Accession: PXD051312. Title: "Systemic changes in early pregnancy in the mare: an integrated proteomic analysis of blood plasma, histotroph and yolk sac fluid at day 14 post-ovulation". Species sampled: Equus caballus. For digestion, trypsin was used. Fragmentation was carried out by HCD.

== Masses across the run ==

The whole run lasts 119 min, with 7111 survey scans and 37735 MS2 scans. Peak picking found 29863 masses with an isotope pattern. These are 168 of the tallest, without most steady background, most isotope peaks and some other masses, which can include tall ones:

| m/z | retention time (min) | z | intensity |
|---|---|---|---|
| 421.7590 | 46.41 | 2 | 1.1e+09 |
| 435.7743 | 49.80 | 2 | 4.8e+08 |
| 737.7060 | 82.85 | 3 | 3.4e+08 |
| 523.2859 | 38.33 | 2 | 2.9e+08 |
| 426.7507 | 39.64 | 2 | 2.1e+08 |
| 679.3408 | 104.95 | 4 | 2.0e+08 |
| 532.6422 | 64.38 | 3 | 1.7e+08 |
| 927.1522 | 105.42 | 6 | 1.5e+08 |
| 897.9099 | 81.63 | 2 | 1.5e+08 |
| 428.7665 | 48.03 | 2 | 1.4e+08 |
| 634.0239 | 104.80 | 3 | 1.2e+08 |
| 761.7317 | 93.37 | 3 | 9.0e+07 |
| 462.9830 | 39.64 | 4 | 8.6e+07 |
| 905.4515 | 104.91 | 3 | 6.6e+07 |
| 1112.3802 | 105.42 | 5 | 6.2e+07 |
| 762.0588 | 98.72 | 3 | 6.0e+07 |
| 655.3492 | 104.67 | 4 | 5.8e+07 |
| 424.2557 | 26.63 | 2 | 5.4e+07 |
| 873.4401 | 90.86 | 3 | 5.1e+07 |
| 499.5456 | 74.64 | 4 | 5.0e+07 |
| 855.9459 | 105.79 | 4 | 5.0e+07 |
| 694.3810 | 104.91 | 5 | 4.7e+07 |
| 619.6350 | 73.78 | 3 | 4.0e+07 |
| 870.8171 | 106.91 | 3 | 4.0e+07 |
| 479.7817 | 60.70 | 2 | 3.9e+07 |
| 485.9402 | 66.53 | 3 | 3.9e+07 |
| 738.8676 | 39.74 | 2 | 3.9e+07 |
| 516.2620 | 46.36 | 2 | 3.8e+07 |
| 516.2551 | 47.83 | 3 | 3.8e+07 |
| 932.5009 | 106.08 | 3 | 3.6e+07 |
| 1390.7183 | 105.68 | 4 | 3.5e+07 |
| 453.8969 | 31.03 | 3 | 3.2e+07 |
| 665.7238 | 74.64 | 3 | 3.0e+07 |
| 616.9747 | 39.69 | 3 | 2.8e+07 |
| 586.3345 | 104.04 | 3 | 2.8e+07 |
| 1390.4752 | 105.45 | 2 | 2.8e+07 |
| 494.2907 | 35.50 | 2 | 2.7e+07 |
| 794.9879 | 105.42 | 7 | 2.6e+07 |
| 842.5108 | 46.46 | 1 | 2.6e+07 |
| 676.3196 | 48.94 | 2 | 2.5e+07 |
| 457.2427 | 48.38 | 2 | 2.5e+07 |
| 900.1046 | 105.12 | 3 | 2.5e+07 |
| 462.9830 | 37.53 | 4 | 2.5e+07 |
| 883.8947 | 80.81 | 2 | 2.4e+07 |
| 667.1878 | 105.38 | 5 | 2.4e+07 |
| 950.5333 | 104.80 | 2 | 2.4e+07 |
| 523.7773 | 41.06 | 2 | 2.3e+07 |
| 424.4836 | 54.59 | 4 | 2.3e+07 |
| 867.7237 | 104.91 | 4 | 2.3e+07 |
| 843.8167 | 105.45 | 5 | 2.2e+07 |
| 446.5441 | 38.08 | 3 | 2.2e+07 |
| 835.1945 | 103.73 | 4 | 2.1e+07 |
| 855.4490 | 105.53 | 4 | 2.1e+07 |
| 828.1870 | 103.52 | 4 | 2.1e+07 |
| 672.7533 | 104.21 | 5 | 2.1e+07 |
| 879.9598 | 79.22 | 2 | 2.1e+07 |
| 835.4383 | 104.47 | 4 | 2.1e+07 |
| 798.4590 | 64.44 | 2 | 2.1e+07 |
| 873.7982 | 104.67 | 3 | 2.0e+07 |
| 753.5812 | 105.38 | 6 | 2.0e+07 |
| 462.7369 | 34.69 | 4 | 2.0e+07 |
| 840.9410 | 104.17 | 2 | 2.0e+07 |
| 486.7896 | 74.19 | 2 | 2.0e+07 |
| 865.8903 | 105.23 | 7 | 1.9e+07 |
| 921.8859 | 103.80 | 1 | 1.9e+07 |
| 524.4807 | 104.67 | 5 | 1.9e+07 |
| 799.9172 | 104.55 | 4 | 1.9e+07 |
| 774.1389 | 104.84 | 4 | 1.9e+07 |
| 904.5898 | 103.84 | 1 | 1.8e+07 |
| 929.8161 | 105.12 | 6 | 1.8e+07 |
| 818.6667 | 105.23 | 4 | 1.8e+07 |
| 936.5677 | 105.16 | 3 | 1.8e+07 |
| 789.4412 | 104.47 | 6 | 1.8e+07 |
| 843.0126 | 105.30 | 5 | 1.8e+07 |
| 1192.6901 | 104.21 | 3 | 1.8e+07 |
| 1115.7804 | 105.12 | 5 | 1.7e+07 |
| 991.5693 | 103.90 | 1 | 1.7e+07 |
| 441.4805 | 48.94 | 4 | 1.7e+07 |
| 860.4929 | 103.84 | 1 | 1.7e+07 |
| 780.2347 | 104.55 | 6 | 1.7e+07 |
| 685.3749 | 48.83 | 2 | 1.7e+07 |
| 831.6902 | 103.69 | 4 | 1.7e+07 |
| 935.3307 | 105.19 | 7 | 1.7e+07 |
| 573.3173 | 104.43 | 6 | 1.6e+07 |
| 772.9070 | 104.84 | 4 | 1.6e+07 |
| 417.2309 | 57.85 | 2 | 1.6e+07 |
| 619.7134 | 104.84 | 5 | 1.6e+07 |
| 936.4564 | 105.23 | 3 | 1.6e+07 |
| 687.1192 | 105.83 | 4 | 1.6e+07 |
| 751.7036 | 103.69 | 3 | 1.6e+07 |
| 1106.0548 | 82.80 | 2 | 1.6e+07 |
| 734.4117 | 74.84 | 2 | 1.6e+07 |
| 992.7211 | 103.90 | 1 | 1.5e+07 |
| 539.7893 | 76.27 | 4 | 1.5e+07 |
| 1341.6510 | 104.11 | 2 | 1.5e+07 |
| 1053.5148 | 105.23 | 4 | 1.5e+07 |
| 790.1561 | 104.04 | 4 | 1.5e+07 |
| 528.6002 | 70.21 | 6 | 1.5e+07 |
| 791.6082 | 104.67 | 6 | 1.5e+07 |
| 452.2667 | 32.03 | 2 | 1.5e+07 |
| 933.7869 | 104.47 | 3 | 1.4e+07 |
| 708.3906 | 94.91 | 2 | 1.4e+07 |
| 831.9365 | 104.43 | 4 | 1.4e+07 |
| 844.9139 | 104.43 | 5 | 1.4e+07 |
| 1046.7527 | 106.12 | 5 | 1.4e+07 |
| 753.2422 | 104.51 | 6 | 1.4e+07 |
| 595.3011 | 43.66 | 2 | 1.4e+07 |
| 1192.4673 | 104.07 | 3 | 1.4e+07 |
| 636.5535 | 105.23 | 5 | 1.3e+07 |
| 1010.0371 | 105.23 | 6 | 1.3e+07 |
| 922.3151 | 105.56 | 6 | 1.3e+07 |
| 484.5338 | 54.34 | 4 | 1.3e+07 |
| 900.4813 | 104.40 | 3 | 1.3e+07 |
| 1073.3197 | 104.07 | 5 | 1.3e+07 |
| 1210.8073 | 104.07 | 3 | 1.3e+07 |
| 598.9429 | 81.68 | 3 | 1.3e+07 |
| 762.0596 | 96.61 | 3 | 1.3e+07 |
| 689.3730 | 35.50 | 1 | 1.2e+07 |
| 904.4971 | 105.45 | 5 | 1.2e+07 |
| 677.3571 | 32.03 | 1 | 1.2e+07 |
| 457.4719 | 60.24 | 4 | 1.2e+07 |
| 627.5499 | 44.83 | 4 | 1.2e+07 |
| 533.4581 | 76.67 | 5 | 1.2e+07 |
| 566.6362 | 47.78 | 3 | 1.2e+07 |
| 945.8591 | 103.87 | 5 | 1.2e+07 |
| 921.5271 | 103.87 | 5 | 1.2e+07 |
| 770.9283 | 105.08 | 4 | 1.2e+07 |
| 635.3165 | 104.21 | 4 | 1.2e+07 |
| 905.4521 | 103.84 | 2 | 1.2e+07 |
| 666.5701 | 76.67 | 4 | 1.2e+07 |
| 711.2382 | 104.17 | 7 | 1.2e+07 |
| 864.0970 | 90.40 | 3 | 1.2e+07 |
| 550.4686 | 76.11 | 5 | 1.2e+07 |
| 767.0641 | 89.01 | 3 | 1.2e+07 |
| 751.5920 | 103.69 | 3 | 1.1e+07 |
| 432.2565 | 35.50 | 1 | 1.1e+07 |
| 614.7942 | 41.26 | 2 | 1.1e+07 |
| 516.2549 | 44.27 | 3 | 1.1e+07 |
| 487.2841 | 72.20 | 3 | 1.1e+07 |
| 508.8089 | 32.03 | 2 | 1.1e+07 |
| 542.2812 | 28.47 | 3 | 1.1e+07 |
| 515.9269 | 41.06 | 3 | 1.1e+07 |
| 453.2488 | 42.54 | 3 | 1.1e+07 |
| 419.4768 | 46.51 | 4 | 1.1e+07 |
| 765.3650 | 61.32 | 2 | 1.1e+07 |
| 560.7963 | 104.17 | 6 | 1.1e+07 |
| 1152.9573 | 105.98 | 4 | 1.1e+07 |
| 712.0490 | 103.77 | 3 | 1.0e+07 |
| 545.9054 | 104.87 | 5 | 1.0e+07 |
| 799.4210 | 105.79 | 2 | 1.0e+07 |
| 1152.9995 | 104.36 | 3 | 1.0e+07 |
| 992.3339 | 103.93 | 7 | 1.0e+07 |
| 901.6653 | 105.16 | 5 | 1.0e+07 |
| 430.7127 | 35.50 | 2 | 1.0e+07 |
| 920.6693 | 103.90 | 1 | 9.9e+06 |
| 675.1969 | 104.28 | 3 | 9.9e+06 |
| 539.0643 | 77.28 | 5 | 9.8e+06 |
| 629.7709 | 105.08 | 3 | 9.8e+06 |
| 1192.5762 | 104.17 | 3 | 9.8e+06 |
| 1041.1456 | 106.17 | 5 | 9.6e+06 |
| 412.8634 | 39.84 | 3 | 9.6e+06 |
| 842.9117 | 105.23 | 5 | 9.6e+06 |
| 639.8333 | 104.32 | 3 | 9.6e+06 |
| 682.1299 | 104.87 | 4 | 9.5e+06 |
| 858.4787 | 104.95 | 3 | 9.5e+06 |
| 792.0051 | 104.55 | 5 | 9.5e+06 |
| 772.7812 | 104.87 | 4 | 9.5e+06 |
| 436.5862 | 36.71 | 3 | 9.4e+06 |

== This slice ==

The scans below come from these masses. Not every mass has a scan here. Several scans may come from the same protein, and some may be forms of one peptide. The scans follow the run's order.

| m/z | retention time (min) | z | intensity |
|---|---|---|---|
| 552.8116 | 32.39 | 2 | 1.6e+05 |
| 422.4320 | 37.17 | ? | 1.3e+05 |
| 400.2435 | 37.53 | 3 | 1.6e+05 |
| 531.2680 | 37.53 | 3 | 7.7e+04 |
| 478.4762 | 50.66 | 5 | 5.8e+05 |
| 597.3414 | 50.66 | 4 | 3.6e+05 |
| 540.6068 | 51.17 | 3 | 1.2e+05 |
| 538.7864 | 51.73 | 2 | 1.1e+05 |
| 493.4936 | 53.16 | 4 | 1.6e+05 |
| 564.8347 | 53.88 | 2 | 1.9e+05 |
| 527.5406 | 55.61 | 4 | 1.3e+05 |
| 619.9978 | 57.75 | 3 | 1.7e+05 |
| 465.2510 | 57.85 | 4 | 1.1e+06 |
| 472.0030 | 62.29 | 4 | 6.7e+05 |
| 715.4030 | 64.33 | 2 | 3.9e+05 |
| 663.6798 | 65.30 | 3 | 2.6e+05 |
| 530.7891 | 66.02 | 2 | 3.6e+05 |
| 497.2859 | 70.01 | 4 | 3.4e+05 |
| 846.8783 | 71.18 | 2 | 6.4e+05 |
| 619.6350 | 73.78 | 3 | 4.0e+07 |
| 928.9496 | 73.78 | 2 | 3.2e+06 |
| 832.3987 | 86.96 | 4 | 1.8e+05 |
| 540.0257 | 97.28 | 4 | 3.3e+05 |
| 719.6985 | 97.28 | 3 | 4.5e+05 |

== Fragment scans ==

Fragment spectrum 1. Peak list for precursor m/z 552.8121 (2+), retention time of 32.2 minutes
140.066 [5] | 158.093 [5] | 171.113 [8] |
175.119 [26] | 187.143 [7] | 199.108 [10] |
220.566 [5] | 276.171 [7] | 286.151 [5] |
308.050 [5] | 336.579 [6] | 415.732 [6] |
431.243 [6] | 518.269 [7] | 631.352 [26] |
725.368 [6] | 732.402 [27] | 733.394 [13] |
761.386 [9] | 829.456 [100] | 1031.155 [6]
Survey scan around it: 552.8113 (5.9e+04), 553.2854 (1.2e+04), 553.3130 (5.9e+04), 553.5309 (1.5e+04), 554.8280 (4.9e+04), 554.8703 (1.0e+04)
Assignment: FKPTLSQQR
ID confidence: 99%
Source protein: Inter-alpha-trypsin inhibitor heavy chain 4 (ITIH4, A0A3Q2H3F6)
Assigned peaks: 175.119 y1, 518.269 y4, 631.352 y5, 732.402 y6, 829.456 y7, 276.171 b2, 158.093 y1-17, 286.151 y2-17, 171.113 int. PT-28, 199.108 int. PT

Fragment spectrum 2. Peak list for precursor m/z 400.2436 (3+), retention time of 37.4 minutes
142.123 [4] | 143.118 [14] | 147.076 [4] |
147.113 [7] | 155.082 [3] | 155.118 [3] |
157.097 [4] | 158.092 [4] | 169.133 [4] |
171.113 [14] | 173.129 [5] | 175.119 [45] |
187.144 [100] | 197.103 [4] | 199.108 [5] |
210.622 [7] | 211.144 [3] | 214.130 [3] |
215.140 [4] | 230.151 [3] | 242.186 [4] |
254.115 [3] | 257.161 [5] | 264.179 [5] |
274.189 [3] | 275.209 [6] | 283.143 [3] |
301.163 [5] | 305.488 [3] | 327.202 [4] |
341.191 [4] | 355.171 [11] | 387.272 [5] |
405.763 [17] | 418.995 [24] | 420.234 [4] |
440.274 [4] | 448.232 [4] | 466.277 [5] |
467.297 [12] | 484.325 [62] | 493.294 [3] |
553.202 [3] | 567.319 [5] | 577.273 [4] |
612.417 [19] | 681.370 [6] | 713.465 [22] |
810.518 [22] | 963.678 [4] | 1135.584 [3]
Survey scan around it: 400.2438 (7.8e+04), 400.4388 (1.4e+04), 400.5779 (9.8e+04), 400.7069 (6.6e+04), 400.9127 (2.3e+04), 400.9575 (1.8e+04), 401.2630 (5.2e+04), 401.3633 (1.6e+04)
Assignment: TLSSPTKPIVR
ID confidence: 99%
Source protein: proteasome endopeptidase complex (PSMB10, F6SZ35)
Assigned peaks: 175.119 y1, 274.189 y2, 387.272 y3, 484.325 y4, 612.417 y5, 713.465 y6, 810.518 y7, 405.763 y7^2, 215.140 b2, 158.092 y1-17, 257.161 y2-17, 467.297 y4-17, 440.274 y8-18^2, 187.144 a2, 171.113 int. PT-28, 199.108 int. PT, 211.144 int. PI, 230.151 int. TK, 327.202 int. PTK
Probably co-isolated: GRSFENNLNTYKR [z=4] - 214.130 b2, 301.163 b3, 448.232 b4, 466.277 y3, 577.273 b5, 681.370 y5

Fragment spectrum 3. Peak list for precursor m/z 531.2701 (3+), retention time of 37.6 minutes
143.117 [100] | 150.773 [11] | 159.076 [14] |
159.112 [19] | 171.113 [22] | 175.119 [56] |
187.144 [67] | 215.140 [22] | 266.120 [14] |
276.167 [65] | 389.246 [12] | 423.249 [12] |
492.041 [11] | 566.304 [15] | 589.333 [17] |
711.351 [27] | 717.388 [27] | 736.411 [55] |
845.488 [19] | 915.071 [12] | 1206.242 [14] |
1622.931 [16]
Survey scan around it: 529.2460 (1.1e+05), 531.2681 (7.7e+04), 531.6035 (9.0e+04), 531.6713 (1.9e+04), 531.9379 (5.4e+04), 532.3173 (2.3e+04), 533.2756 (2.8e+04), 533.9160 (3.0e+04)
Assignment: AVSASDSEKQALETR
ID confidence: 90%
Source protein: Inter-alpha-trypsin inhibitor heavy chain 4 (ITIH4, A0A3Q2H3F6)
Assigned peaks: 175.119 y1, 276.167 y2, 589.333 y5, 717.388 y6, 845.488 y7, 423.249 y7^2, 711.351 y13^2, 171.113 b2, 143.117 a2, 159.076 int. SA

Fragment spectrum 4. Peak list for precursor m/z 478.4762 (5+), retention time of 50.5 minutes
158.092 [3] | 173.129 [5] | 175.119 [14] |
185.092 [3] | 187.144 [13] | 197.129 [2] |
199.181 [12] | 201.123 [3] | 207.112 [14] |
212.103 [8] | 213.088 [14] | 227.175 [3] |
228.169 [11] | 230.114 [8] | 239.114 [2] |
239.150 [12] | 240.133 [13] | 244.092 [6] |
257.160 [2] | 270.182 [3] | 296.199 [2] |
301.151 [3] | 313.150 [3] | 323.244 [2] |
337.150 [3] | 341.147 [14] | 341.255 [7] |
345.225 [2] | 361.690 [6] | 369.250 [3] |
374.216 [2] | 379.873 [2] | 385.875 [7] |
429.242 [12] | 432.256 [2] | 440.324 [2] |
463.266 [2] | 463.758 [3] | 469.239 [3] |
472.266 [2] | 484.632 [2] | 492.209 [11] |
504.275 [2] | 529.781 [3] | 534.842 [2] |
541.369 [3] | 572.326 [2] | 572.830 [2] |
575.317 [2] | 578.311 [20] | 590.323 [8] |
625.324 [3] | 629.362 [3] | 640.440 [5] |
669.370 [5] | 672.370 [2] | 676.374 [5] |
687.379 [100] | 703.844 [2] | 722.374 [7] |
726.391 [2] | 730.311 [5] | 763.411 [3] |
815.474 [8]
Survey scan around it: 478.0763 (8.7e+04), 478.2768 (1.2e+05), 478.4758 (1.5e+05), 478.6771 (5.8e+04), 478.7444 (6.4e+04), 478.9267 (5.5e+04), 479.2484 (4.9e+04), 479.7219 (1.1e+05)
Assignment: VKIVTVKTQAYPDQKPGTSGLR selected as M+2
ID confidence: 99%
Source protein: Phosphoglucomutase-1 (PGM1, A0A5F5PI91)
Assigned peaks: 175.119 y1, 345.225 y3, 432.256 y4, 590.323 y6, 687.379 y7, 815.474 y8, 472.266 y9^2, 529.781 y10^2, 578.311 y11^2, 385.875 y11^3, 228.169 b2, 341.255 b3, 440.324 b4, 541.369 b5, 640.440 b6, 534.842 b10^2, 158.092 y1-17, 669.370 y7-18, 463.266 y9-18^2, 463.758 y9-17^2, 323.244 b3-18, 173.129 int. VT-28, 185.092 int. PD-28, 201.123 int. VT, 212.103 int. TQ-18, 213.088 int. PD, 230.114 int. TQ, 244.092 int. DQ, 257.160 int. QK, 301.151 int. TQA, 341.147 int. PDQ, 429.242 int. KTQA, 469.239 int. PDQK

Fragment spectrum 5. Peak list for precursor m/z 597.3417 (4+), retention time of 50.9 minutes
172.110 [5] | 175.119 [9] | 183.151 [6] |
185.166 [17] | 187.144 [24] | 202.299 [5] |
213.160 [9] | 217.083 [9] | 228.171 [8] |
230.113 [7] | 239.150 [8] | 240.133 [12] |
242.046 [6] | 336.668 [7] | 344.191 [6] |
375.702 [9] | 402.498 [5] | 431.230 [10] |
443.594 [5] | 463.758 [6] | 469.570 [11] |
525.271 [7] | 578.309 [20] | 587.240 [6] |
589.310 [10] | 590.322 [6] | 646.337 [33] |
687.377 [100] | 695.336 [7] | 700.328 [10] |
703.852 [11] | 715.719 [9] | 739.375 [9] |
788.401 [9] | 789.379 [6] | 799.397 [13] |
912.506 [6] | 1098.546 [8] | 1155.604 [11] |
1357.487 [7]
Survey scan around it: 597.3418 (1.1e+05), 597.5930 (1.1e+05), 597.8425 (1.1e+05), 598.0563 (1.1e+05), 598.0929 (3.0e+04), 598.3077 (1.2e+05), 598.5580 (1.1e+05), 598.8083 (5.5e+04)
Assignment: VKIVTVKTQAYPDQKPGTSGLR
ID confidence: 60%
Source protein: Phosphoglucomutase-1 (PGM1, A0A5F5PI91), if the peptide is right
Assigned peaks: 175.119 y1, 590.322 y6, 687.377 y7, 344.191 y7^2, 1155.604 y11, 578.309 y11^2, 228.171 b2, 463.758 y9-17^2

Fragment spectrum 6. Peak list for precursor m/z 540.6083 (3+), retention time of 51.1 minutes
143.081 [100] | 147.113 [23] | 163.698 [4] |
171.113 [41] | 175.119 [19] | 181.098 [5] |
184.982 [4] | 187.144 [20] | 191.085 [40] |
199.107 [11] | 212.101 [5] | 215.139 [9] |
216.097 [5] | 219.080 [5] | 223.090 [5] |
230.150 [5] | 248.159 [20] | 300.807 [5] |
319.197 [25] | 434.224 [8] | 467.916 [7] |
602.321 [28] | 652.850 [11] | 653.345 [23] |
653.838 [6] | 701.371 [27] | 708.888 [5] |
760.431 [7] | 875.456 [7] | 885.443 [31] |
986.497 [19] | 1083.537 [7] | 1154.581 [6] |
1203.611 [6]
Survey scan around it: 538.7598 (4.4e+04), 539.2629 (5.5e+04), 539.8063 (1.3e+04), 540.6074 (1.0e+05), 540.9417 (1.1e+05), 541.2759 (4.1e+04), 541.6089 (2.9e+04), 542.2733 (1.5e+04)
Assignment: SMPTSGALDRVAN[Deamidated]ATK
ID confidence: 99%
Source protein: Phosphoglucomutase-1 (PGM1, A0A5F5PI91)
Assigned peaks: 147.113 y1, 248.159 y2, 319.197 y3, 434.224 y4, 760.431 y7, 875.456 y8, 602.321 y12^2, 652.850 y13^2, 701.371 y14^2, 467.916 y14^3, 219.080 b2, 230.150 y2-18, 191.085 a2, 216.097 int. SGA

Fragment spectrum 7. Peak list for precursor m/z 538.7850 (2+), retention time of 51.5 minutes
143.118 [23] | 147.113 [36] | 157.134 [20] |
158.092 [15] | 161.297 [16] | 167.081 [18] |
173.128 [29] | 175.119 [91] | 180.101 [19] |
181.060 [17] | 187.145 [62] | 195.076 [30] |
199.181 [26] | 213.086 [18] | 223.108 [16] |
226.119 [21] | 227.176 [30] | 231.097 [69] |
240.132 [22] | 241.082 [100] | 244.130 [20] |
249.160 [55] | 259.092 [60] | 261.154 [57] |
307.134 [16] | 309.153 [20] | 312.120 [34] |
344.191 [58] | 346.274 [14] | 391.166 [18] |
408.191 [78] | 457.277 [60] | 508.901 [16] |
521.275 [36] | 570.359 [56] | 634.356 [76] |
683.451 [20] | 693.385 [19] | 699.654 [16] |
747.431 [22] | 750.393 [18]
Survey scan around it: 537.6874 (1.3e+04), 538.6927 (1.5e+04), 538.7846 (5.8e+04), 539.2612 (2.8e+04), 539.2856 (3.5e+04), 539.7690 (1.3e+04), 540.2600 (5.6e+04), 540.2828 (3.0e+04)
Assignment: EEALLLM[Oxidation]NK
ID confidence: 99%
Source protein: CN hydrolase domain-containing protein (A0A9L0RVT4)
Assigned peaks: 147.113 y1, 261.154 y2, 408.191 y3, 521.275 y4, 634.356 y5, 747.431 y6, 259.092 b2, 244.130 y2-17, 344.191 y3-64, 391.166 y3-17, 457.277 y4-64, 570.359 y5-64, 241.082 b2-18, 312.120 b3-18, 231.097 a2, 199.181 int. LL-28, 227.176 int. LL

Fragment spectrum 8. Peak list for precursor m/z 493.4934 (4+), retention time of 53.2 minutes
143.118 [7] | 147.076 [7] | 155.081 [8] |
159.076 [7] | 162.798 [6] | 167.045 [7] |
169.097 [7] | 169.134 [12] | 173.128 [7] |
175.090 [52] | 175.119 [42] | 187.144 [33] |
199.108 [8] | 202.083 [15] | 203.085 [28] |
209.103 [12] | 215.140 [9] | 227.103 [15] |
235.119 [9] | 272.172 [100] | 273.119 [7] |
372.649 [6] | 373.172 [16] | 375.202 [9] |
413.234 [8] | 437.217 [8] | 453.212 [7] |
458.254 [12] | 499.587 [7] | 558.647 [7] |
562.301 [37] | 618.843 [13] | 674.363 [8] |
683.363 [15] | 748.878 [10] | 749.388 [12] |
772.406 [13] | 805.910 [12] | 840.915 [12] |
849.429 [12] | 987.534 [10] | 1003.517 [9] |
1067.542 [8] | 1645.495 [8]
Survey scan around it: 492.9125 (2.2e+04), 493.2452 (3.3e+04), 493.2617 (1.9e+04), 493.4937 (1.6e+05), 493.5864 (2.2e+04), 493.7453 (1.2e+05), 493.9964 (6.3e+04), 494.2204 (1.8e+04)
Assignment: MAASNMELHALSTGREPR
ID confidence: 99%
Source protein: proteasome endopeptidase complex (PSMB10, F6SZ35)
Assigned peaks: 175.119 y1, 272.172 y2, 458.254 y8^2, 562.301 y10^2, 375.202 y10^3, 618.843 y11^2, 683.363 y12^2, 748.878 y13^2, 499.587 y13^3, 805.910 y14^2, 849.429 y15^2, 203.085 b2, 674.363 y12-18^2, 840.915 y15-17^2, 175.090 a2, 159.076 int. AS, 199.108 int. EP-28, 202.083 int. SN, 209.103 int. HA, 227.103 int. EP, 273.119 int. ASN

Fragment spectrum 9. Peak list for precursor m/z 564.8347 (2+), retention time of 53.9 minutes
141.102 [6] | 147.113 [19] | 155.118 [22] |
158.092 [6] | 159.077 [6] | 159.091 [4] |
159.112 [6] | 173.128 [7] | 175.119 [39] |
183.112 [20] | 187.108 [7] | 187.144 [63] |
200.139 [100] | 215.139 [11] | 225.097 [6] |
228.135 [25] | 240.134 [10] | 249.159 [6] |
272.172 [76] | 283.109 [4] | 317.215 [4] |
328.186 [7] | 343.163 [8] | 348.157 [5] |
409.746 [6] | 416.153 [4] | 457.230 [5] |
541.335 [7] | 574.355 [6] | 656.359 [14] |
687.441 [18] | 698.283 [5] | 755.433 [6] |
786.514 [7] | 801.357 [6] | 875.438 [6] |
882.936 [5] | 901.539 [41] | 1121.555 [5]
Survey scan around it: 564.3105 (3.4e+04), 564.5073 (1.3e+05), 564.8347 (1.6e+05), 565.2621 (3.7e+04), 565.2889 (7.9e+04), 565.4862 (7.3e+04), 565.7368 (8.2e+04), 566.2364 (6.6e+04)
Assignment: NIDVLEKAVK
ID confidence: 99%
Source protein: CN hydrolase domain-containing protein (A0A9L0RVT4)
Assigned peaks: 147.113 y1, 317.215 y3, 574.355 y5, 687.441 y6, 786.514 y7, 901.539 y8, 228.135 b2, 343.163 b3, 200.139 a2, 328.186 int. IDV, 457.230 int. DVLE

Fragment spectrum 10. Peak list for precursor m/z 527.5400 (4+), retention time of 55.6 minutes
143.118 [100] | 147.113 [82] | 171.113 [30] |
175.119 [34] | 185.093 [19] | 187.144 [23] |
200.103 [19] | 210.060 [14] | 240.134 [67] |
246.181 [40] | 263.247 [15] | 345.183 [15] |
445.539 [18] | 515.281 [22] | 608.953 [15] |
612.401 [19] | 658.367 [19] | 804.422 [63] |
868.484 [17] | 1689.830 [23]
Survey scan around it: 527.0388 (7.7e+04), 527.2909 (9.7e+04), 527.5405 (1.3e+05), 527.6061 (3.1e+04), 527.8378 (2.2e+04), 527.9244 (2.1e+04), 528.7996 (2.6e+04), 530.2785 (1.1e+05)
Assignment: VAAQKEYSAAVARGESAGLVK selected as M+2
ID confidence: 90%
Source protein: Inter-alpha-trypsin inhibitor heavy chain 4 (ITIH4, A0A3Q2H3F6)
Assigned peaks: 147.113 y1, 246.181 y2, 658.367 y14^2, 804.422 y16^2, 171.113 b2, 143.118 a2, 200.103 int. AQ

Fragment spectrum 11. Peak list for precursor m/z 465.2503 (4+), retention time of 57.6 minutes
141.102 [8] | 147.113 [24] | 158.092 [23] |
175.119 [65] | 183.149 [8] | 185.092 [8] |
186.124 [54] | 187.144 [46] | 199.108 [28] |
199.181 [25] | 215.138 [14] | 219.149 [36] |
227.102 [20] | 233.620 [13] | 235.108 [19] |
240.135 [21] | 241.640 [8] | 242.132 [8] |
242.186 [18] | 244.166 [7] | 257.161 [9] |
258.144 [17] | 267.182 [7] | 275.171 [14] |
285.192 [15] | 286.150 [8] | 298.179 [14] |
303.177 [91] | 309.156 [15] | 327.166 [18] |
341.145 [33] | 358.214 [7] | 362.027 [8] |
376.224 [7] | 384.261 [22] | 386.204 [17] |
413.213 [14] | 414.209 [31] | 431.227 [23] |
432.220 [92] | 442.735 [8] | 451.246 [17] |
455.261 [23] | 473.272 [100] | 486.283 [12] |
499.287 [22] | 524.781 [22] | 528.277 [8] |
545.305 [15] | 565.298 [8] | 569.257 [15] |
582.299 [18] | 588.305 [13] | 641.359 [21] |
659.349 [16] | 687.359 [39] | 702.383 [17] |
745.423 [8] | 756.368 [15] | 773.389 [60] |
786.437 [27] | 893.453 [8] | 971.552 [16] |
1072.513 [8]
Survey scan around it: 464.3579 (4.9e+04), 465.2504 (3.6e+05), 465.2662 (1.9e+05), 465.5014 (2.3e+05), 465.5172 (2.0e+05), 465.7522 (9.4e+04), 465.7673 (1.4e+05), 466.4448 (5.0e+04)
Assignment: LKPENLDFKNNLEGAR
ID confidence: 99%
Source protein: Serpin B7 (SERPINB7, A0A9L0RQL7)
Assigned peaks: 175.119 y1, 303.177 y3, 432.220 y4, 545.305 y5, 659.349 y6, 773.389 y7, 451.246 y8^2, 524.781 y9^2, 582.299 y10^2, 242.186 b2, 158.092 y1-17, 286.150 y3-17, 414.209 y4-18, 528.277 y5-17, 756.368 y7-17, 442.735 y8-17^2, 565.298 b5-17, 341.145 int. PEN, 569.257 int. PENLD

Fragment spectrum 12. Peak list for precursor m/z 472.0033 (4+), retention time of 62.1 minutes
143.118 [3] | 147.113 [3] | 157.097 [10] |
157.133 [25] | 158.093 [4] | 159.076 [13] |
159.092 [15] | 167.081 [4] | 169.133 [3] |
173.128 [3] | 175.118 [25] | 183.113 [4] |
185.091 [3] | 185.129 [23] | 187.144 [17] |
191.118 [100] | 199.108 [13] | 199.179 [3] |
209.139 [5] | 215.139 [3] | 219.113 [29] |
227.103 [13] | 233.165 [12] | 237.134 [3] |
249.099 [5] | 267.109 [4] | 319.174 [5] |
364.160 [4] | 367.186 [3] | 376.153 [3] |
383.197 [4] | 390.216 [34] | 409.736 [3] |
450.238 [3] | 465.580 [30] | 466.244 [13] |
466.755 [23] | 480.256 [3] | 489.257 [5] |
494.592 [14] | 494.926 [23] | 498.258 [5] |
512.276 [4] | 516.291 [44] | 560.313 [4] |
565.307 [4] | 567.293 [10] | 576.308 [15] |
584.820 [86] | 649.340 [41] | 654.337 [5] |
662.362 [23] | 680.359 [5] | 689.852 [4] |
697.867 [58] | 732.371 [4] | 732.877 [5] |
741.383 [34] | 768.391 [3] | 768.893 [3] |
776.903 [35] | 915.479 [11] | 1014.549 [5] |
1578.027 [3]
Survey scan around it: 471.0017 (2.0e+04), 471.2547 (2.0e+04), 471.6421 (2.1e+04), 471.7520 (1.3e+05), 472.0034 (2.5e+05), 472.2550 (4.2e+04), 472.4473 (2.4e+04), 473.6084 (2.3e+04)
Assignment: none found

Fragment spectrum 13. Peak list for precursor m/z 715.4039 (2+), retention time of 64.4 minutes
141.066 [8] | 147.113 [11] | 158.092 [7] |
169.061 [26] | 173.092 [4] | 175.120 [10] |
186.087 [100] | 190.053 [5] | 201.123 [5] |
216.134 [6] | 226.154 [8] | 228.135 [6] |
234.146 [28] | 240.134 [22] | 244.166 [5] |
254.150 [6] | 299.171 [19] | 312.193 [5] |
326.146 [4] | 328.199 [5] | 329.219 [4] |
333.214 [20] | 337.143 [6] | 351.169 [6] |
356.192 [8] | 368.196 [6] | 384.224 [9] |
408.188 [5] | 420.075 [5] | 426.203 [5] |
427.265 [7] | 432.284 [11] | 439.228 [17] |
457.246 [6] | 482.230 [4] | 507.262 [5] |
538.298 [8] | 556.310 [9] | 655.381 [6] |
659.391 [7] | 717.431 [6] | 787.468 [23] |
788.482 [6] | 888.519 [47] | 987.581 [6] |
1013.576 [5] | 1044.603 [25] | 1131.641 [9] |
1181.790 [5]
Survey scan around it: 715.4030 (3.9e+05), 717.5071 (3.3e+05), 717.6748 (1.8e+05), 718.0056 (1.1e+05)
Assignment: ANLSGVTAGGGLVVSK
ID confidence: 99%
Source protein: Serpin B7 (SERPINB7, A0A9L0RQL7)
Assigned peaks: 147.113 y1, 234.146 y2, 333.214 y3, 432.284 y4, 787.468 y9, 888.519 y10, 987.581 y11, 1044.603 y12, 1131.641 y13, 186.087 b2, 299.171 b3, 216.134 y2-18, 169.061 b2-17, 368.196 b4-18, 426.203 b5-17, 158.092 a2, 173.092 int. TA, 201.123 int. LS, 228.135 int. NL

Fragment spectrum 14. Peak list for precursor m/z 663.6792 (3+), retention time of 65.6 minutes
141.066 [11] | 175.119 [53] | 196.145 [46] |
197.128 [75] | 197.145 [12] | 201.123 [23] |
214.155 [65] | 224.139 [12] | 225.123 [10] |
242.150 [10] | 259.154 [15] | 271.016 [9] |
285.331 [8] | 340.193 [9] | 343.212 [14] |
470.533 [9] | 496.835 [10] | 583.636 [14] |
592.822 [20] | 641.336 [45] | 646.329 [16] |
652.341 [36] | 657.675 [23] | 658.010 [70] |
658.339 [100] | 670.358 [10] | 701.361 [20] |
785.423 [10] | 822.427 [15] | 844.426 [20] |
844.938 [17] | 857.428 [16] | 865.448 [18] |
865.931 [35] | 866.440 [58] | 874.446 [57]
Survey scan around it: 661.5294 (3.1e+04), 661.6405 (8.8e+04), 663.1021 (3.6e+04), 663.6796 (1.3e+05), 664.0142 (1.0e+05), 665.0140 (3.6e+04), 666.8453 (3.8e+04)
Assignment: not identified

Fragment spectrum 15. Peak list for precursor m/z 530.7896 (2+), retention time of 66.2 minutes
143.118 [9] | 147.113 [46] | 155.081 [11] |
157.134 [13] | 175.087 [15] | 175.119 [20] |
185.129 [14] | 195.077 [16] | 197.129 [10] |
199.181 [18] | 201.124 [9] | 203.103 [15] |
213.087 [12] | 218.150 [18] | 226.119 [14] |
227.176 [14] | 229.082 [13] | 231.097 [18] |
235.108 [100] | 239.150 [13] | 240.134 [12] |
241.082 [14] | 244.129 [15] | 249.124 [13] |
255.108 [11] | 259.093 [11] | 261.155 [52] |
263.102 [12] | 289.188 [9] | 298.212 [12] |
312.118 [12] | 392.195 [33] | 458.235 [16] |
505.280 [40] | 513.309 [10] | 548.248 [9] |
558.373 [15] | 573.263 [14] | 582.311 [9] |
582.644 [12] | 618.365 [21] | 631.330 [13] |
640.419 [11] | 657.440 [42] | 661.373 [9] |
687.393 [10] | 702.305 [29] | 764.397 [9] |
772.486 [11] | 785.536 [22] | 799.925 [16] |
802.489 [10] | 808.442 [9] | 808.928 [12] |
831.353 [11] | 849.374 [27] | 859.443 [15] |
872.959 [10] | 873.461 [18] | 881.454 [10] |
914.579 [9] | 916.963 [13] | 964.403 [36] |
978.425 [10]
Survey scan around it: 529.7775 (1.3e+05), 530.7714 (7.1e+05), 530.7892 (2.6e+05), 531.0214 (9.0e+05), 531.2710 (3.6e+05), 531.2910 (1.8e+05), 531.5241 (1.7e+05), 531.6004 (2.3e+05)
Against scan 7, the neutral mass is about 15.99 Da lighter. Shared peaks include scan 7's b2, y1 and y2. Moved by the same mass: scan 7's y3 to 392.195, y4 to 505.280, y5 to 618.365.
Assignment: EEALLLMNK
ID confidence: 99%
Source protein: CN hydrolase domain-containing protein (A0A9L0RVT4)
Assigned peaks: 147.113 y1, 261.155 y2, 392.195 y3, 505.280 y4, 618.365 y5, 802.489 y7, 259.093 b2, 244.129 y2-17, 241.082 b2-18, 312.118 b3-18, 231.097 a2, 298.212 int. ALL

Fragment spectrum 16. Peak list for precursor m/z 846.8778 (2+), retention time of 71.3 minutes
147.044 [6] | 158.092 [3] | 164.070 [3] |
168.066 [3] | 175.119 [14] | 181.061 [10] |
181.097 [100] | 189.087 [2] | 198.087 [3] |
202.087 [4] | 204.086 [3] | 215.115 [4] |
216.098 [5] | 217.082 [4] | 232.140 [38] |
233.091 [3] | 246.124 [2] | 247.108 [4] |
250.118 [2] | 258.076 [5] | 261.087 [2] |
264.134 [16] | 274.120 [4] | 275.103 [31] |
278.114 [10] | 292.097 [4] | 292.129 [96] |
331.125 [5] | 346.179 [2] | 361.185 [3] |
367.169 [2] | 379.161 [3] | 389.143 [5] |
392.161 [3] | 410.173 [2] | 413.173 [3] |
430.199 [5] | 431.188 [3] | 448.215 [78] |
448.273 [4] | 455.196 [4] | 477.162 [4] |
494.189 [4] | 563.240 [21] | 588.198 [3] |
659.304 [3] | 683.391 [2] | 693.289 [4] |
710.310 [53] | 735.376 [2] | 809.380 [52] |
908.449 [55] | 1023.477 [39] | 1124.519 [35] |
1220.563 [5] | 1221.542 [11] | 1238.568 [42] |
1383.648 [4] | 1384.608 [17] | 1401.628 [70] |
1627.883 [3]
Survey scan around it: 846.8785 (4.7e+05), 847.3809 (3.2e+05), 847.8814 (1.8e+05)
Assignment: YQYNTDVVFDSEGR
ID confidence: 99%
Source protein: CN hydrolase domain-containing protein (A0A9L0RVT4)
Assigned peaks: 175.119 y1, 232.140 y2, 361.185 y3, 448.215 y4, 563.240 y5, 710.310 y6, 809.380 y7, 908.449 y8, 1023.477 y9, 1124.519 y10, 1238.568 y11, 1401.628 y12, 292.129 b2, 455.196 b3, 158.092 y1-17, 215.115 y2-17, 431.188 y4-17, 693.289 y6-17, 1220.563 y11-18, 1221.542 y11-17, 1384.608 y12-17, 274.120 b2-18, 275.103 b2-17, 264.134 a2, 189.087 int. TD-28, 198.087 int. NT-18, 216.098 int. NT, 217.082 int. TD, 250.118 int. YN-28, 278.114 int. YN, 331.125 int. NTD, 379.161 int. YNT, 494.189 int. YNTD

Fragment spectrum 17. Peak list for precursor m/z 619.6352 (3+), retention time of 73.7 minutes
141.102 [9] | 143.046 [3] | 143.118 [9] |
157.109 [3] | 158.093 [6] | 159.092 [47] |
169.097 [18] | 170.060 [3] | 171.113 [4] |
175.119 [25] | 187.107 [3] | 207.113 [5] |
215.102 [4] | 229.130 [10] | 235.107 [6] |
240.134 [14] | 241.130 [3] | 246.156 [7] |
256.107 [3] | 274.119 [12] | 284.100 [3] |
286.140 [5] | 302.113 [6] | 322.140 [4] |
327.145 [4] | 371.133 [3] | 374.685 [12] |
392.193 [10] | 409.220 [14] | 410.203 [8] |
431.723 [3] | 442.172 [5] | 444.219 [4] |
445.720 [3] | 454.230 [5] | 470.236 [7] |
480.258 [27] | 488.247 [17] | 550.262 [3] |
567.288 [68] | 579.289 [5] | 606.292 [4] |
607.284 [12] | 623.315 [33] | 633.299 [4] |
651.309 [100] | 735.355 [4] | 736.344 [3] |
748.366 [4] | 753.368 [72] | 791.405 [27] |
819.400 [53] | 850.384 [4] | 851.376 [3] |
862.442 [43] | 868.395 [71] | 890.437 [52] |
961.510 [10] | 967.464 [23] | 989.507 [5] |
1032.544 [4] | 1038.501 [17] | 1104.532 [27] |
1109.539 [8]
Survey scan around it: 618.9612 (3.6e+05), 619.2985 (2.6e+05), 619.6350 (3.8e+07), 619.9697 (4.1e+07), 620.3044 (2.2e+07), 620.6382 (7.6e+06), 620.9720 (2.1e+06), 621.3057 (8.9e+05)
Assignment: RETTYPAAVDWSAYAR
ID confidence: 99%
Source protein: CN hydrolase domain-containing protein (A0A9L0RVT4)
Assigned peaks: 175.119 y1, 246.156 y2, 409.220 y3, 480.258 y4, 567.288 y5, 753.368 y6, 868.395 y7, 967.464 y8, 1038.501 y9, 1109.539 y10, 488.247 b4, 651.309 b5, 748.366 b6, 374.685 b6^2, 819.400 b7, 410.203 b7^2, 890.437 b8, 445.720 b8^2, 989.507 b9, 1104.532 b10, 157.109 y1-18, 158.093 y1-17, 229.130 y2-17, 392.193 y3-17, 550.262 y5-17, 735.355 y6-18, 736.344 y6-17, 850.384 y7-18, 851.376 y7-17, 470.236 b4-18, 633.299 b5-18, 623.315 a5, 791.405 a7, 862.442 a8, 961.510 a9, 141.102 int. PA-28, 143.118 int. AV-28, 169.097 int. PA, 171.113 int. AV, 187.107 int. VD-28, 207.113 int. AY-28, 215.102 int. VD, 235.107 int. AY, 240.134 int. PAA, 256.107 int. WS-18, 274.119 int. WS, 286.140 int. AVD, 302.113 int. DW, 322.140 int. SAY, 454.230 int. PAAVD, 159.092 Imm-W

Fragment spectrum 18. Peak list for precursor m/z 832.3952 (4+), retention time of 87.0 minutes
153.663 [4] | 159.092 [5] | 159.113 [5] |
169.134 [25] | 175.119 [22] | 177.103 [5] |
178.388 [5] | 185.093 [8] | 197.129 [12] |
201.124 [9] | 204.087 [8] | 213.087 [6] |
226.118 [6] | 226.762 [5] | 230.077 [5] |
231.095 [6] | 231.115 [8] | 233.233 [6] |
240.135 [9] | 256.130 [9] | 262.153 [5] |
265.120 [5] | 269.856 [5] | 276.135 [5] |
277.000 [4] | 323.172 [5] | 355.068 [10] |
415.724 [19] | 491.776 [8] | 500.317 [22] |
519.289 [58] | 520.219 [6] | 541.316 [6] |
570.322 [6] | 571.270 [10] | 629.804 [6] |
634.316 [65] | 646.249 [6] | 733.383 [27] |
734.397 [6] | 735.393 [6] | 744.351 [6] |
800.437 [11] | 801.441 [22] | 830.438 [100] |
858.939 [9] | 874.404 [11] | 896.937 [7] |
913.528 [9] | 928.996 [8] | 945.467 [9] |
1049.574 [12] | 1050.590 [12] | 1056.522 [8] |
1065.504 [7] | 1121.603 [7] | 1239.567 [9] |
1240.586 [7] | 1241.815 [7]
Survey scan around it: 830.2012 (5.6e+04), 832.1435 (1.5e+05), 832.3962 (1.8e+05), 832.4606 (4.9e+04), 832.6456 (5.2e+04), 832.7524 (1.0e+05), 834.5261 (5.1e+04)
Assignment: QFSEGDKVYTVEKIDNFEYSDPVDGSISR selected as M+2
ID confidence: 90%
Source protein: Phosphoglucomutase-1 (PGM1, A0A5F5PI91)
Assigned peaks: 175.119 y1, 262.153 y2, 519.289 y5, 634.316 y6, 733.383 y7, 830.438 y8, 415.724 y8^2, 945.467 y9, 276.135 b2, 1065.504 b18^2, 646.249 b6-18, 874.404 b8-17, 1239.567 b21-17^2, 169.134 int. PV-28, 185.093 int. DP-28, 197.129 int. PV, 201.124 int. TV, 213.087 int. DP, 230.077 int. DN, 265.120 int. YT

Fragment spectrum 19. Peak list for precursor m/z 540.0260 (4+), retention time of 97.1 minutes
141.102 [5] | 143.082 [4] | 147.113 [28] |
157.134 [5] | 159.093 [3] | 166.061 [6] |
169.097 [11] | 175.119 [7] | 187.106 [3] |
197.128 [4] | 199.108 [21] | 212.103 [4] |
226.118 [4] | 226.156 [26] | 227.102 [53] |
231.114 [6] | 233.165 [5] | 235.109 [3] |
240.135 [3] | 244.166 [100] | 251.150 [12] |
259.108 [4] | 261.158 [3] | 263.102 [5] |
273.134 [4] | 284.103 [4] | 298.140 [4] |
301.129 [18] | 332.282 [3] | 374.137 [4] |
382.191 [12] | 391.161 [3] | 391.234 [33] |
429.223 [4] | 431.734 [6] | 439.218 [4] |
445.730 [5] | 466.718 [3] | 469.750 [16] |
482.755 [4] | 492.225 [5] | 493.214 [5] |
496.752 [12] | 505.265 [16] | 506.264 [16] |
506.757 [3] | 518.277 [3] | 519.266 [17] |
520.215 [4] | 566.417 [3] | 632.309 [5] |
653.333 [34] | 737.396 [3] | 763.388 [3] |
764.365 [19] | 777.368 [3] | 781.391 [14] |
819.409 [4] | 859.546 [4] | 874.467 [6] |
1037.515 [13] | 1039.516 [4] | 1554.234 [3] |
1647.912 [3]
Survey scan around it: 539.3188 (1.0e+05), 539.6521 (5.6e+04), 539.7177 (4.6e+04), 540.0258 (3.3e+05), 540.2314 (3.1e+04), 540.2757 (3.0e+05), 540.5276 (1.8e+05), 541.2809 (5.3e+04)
Assignment: YHKYNLFAPEIQFDFPK
ID confidence: 99%
Source protein: CN hydrolase domain-containing protein (A0A9L0RVT4)
Assigned peaks: 147.113 y1, 244.166 y2, 391.234 y3, 506.264 y4, 653.333 y5, 781.391 y6, 301.129 b2, 429.223 b3, 819.409 b6, 1037.515 b8, 519.266 b8^2, 632.309 b10^2, 226.156 y2-18, 763.388 y6-18, 764.365 y6-17, 382.191 y6-18^2, 439.218 y7-17^2, 273.134 a2, 141.102 int. AP-28, 169.097 int. AP, 199.108 int. PE-28, 227.102 int. PE, 233.165 int. LF-28, 235.109 int. FD-28, 261.158 int. LF, 263.102 int. FD, 298.140 int. APE, 391.161 int. QFD

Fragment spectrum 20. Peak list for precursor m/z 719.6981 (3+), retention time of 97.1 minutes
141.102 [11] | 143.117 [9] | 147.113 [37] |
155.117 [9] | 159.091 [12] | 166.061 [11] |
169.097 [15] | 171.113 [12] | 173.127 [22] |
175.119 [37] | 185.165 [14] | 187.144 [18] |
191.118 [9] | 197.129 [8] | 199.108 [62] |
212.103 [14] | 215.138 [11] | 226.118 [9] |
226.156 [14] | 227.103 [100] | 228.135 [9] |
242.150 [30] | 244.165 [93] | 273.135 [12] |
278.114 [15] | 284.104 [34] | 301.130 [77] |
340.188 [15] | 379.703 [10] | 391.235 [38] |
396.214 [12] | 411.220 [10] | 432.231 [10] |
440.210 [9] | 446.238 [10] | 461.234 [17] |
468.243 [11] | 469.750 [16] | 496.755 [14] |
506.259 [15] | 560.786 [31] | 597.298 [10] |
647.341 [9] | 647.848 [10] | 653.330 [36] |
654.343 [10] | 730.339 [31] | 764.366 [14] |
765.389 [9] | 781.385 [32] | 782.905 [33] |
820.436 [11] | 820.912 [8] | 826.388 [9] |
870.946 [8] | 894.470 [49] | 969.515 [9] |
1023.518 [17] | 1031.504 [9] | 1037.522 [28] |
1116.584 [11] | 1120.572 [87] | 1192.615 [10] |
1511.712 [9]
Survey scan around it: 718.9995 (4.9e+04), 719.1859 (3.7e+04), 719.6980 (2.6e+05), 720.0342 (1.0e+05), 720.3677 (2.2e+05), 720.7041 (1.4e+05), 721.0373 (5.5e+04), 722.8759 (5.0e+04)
The same neutral mass as scan 19, in a different charge state and at about the same time. Recurring here: that scan's b2, b8, y1, y2, y3, y4, y5 and y6.
Assignment: YHKYNLFAPEIQFDFPK
ID confidence: 99%
Source protein: CN hydrolase domain-containing protein (A0A9L0RVT4)
Assigned peaks: 147.113 y1, 244.165 y2, 391.235 y3, 506.259 y4, 653.330 y5, 781.385 y6, 894.470 y7, 1023.518 y8, 1120.572 y9, 560.786 y9^2, 301.130 b2, 1037.522 b8, 226.156 y2-18, 764.366 y6-17, 411.220 b3-18, 273.135 a2, 141.102 int. AP-28, 169.097 int. AP, 199.108 int. PE-28, 227.103 int. PE, 228.135 int. NL, 242.150 int. IQ, 278.114 int. YN, 340.188 int. PEI, 446.238 int. NLFA, 468.243 int. PEIQ, 730.339 int. PEIQFD

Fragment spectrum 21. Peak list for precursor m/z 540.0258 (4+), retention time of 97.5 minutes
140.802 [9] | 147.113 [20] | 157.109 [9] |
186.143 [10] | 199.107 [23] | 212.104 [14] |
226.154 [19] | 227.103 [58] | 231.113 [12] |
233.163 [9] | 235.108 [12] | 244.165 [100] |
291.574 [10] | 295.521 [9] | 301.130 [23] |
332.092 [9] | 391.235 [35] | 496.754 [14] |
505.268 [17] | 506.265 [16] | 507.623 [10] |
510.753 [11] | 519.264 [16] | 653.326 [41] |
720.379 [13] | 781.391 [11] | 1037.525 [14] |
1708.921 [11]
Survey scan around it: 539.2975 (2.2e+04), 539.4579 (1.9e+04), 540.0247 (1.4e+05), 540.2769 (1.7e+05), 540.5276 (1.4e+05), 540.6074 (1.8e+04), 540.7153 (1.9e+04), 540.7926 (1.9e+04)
The same precursor as scan 19 and at about the same time. Recurring here: that scan's b8, b8^2, y1, y2, y3, y4, y5 and y6.
Assignment: YHKYNLFAPEIQFDFPK
ID confidence: 99%
Source protein: CN hydrolase domain-containing protein (A0A9L0RVT4)
Assigned peaks: 147.113 y1, 244.165 y2, 391.235 y3, 506.265 y4, 653.326 y5, 781.391 y6, 301.130 b2, 1037.525 b8, 519.264 b8^2, 226.154 y2-18, 510.753 b8-17^2, 199.107 int. PE-28, 227.103 int. PE

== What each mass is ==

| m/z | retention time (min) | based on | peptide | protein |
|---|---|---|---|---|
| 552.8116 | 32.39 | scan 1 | FKPTLSQQR | ITIH4 |
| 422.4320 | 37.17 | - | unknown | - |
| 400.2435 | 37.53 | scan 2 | TLSSPTKPIVR | PSMB10 |
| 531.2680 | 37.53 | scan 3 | AVSASDSEKQALETR | ITIH4 |
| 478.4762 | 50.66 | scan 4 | VKIVTVKTQAYPDQKPGTSGLR selected as M+2 | PGM1 |
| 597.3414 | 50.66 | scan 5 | VKIVTVKTQAYPDQKPGTSGLR (uncertain) | PGM1, if the peptide is right |
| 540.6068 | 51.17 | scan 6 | SMPTSGALDRVAN[Deamidated]ATK | PGM1 |
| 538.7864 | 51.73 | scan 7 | EEALLLM[Oxidation]NK | CN hydrolase domain-containing protein (A0A9L0RVT4) |
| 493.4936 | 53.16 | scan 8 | MAASNMELHALSTGREPR | PSMB10 |
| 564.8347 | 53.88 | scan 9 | NIDVLEKAVK | CN hydrolase domain-containing protein (A0A9L0RVT4) |
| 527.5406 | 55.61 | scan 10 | VAAQKEYSAAVARGESAGLVK selected as M+2 | ITIH4 |
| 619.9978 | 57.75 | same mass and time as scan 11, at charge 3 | LKPENLDFKNNLEGAR | SERPINB7 |
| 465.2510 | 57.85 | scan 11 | LKPENLDFKNNLEGAR | SERPINB7 |
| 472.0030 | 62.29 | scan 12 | unknown | - |
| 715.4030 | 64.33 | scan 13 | ANLSGVTAGGGLVVSK | SERPINB7 |
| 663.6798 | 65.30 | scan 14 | unknown | - |
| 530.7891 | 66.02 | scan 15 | EEALLLMNK | CN hydrolase domain-containing protein (A0A9L0RVT4) |
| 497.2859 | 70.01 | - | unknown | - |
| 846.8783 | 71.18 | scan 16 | YQYNTDVVFDSEGR | CN hydrolase domain-containing protein (A0A9L0RVT4) |
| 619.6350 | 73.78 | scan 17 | RETTYPAAVDWSAYAR | CN hydrolase domain-containing protein (A0A9L0RVT4) |
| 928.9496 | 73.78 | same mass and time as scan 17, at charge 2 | RETTYPAAVDWSAYAR | CN hydrolase domain-containing protein (A0A9L0RVT4) |
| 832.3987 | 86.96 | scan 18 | QFSEGDKVYTVEKIDNFEYSDPVDGSISR selected as M+2 | PGM1 |
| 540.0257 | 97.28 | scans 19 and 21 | YHKYNLFAPEIQFDFPK | CN hydrolase domain-containing protein (A0A9L0RVT4) |
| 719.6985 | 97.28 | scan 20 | YHKYNLFAPEIQFDFPK | CN hydrolase domain-containing protein (A0A9L0RVT4) |

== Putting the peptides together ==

- Scans 1, 3 and 10: 3 peptides of Inter-alpha-trypsin inhibitor heavy chain 4 (ITIH4, A0A3Q2H3F6). These scans cover residues 175-195, 291-299 and 636-650 of its 984 residues.
- Scans 2 and 8: 2 peptides of proteasome endopeptidase complex (PSMB10, F6SZ35). These scans cover residues 97-114 and 306-316 of its 352 residues.
- Scans 4, 6 and 18: 3 peptides of Phosphoglucomutase-1 (PGM1, A0A5F5PI91). These scans cover residues 2-23, 319-334 and 443-471 of its 547 residues. Scan 5 may belong here too.
- Scans 7, 9, 15, 16, 17, 19, 20 and 21: 5 peptides of CN hydrolase domain-containing protein (A0A9L0RVT4). These scans cover residues 48-66, 159-172, 177-193 and 311-326 of its 499 residues.
- Scans 11 and 13: 2 peptides of Serpin B7 (SERPINB7, A0A9L0RQL7). These scans cover residues 380-395 and 565-580 of its 638 residues.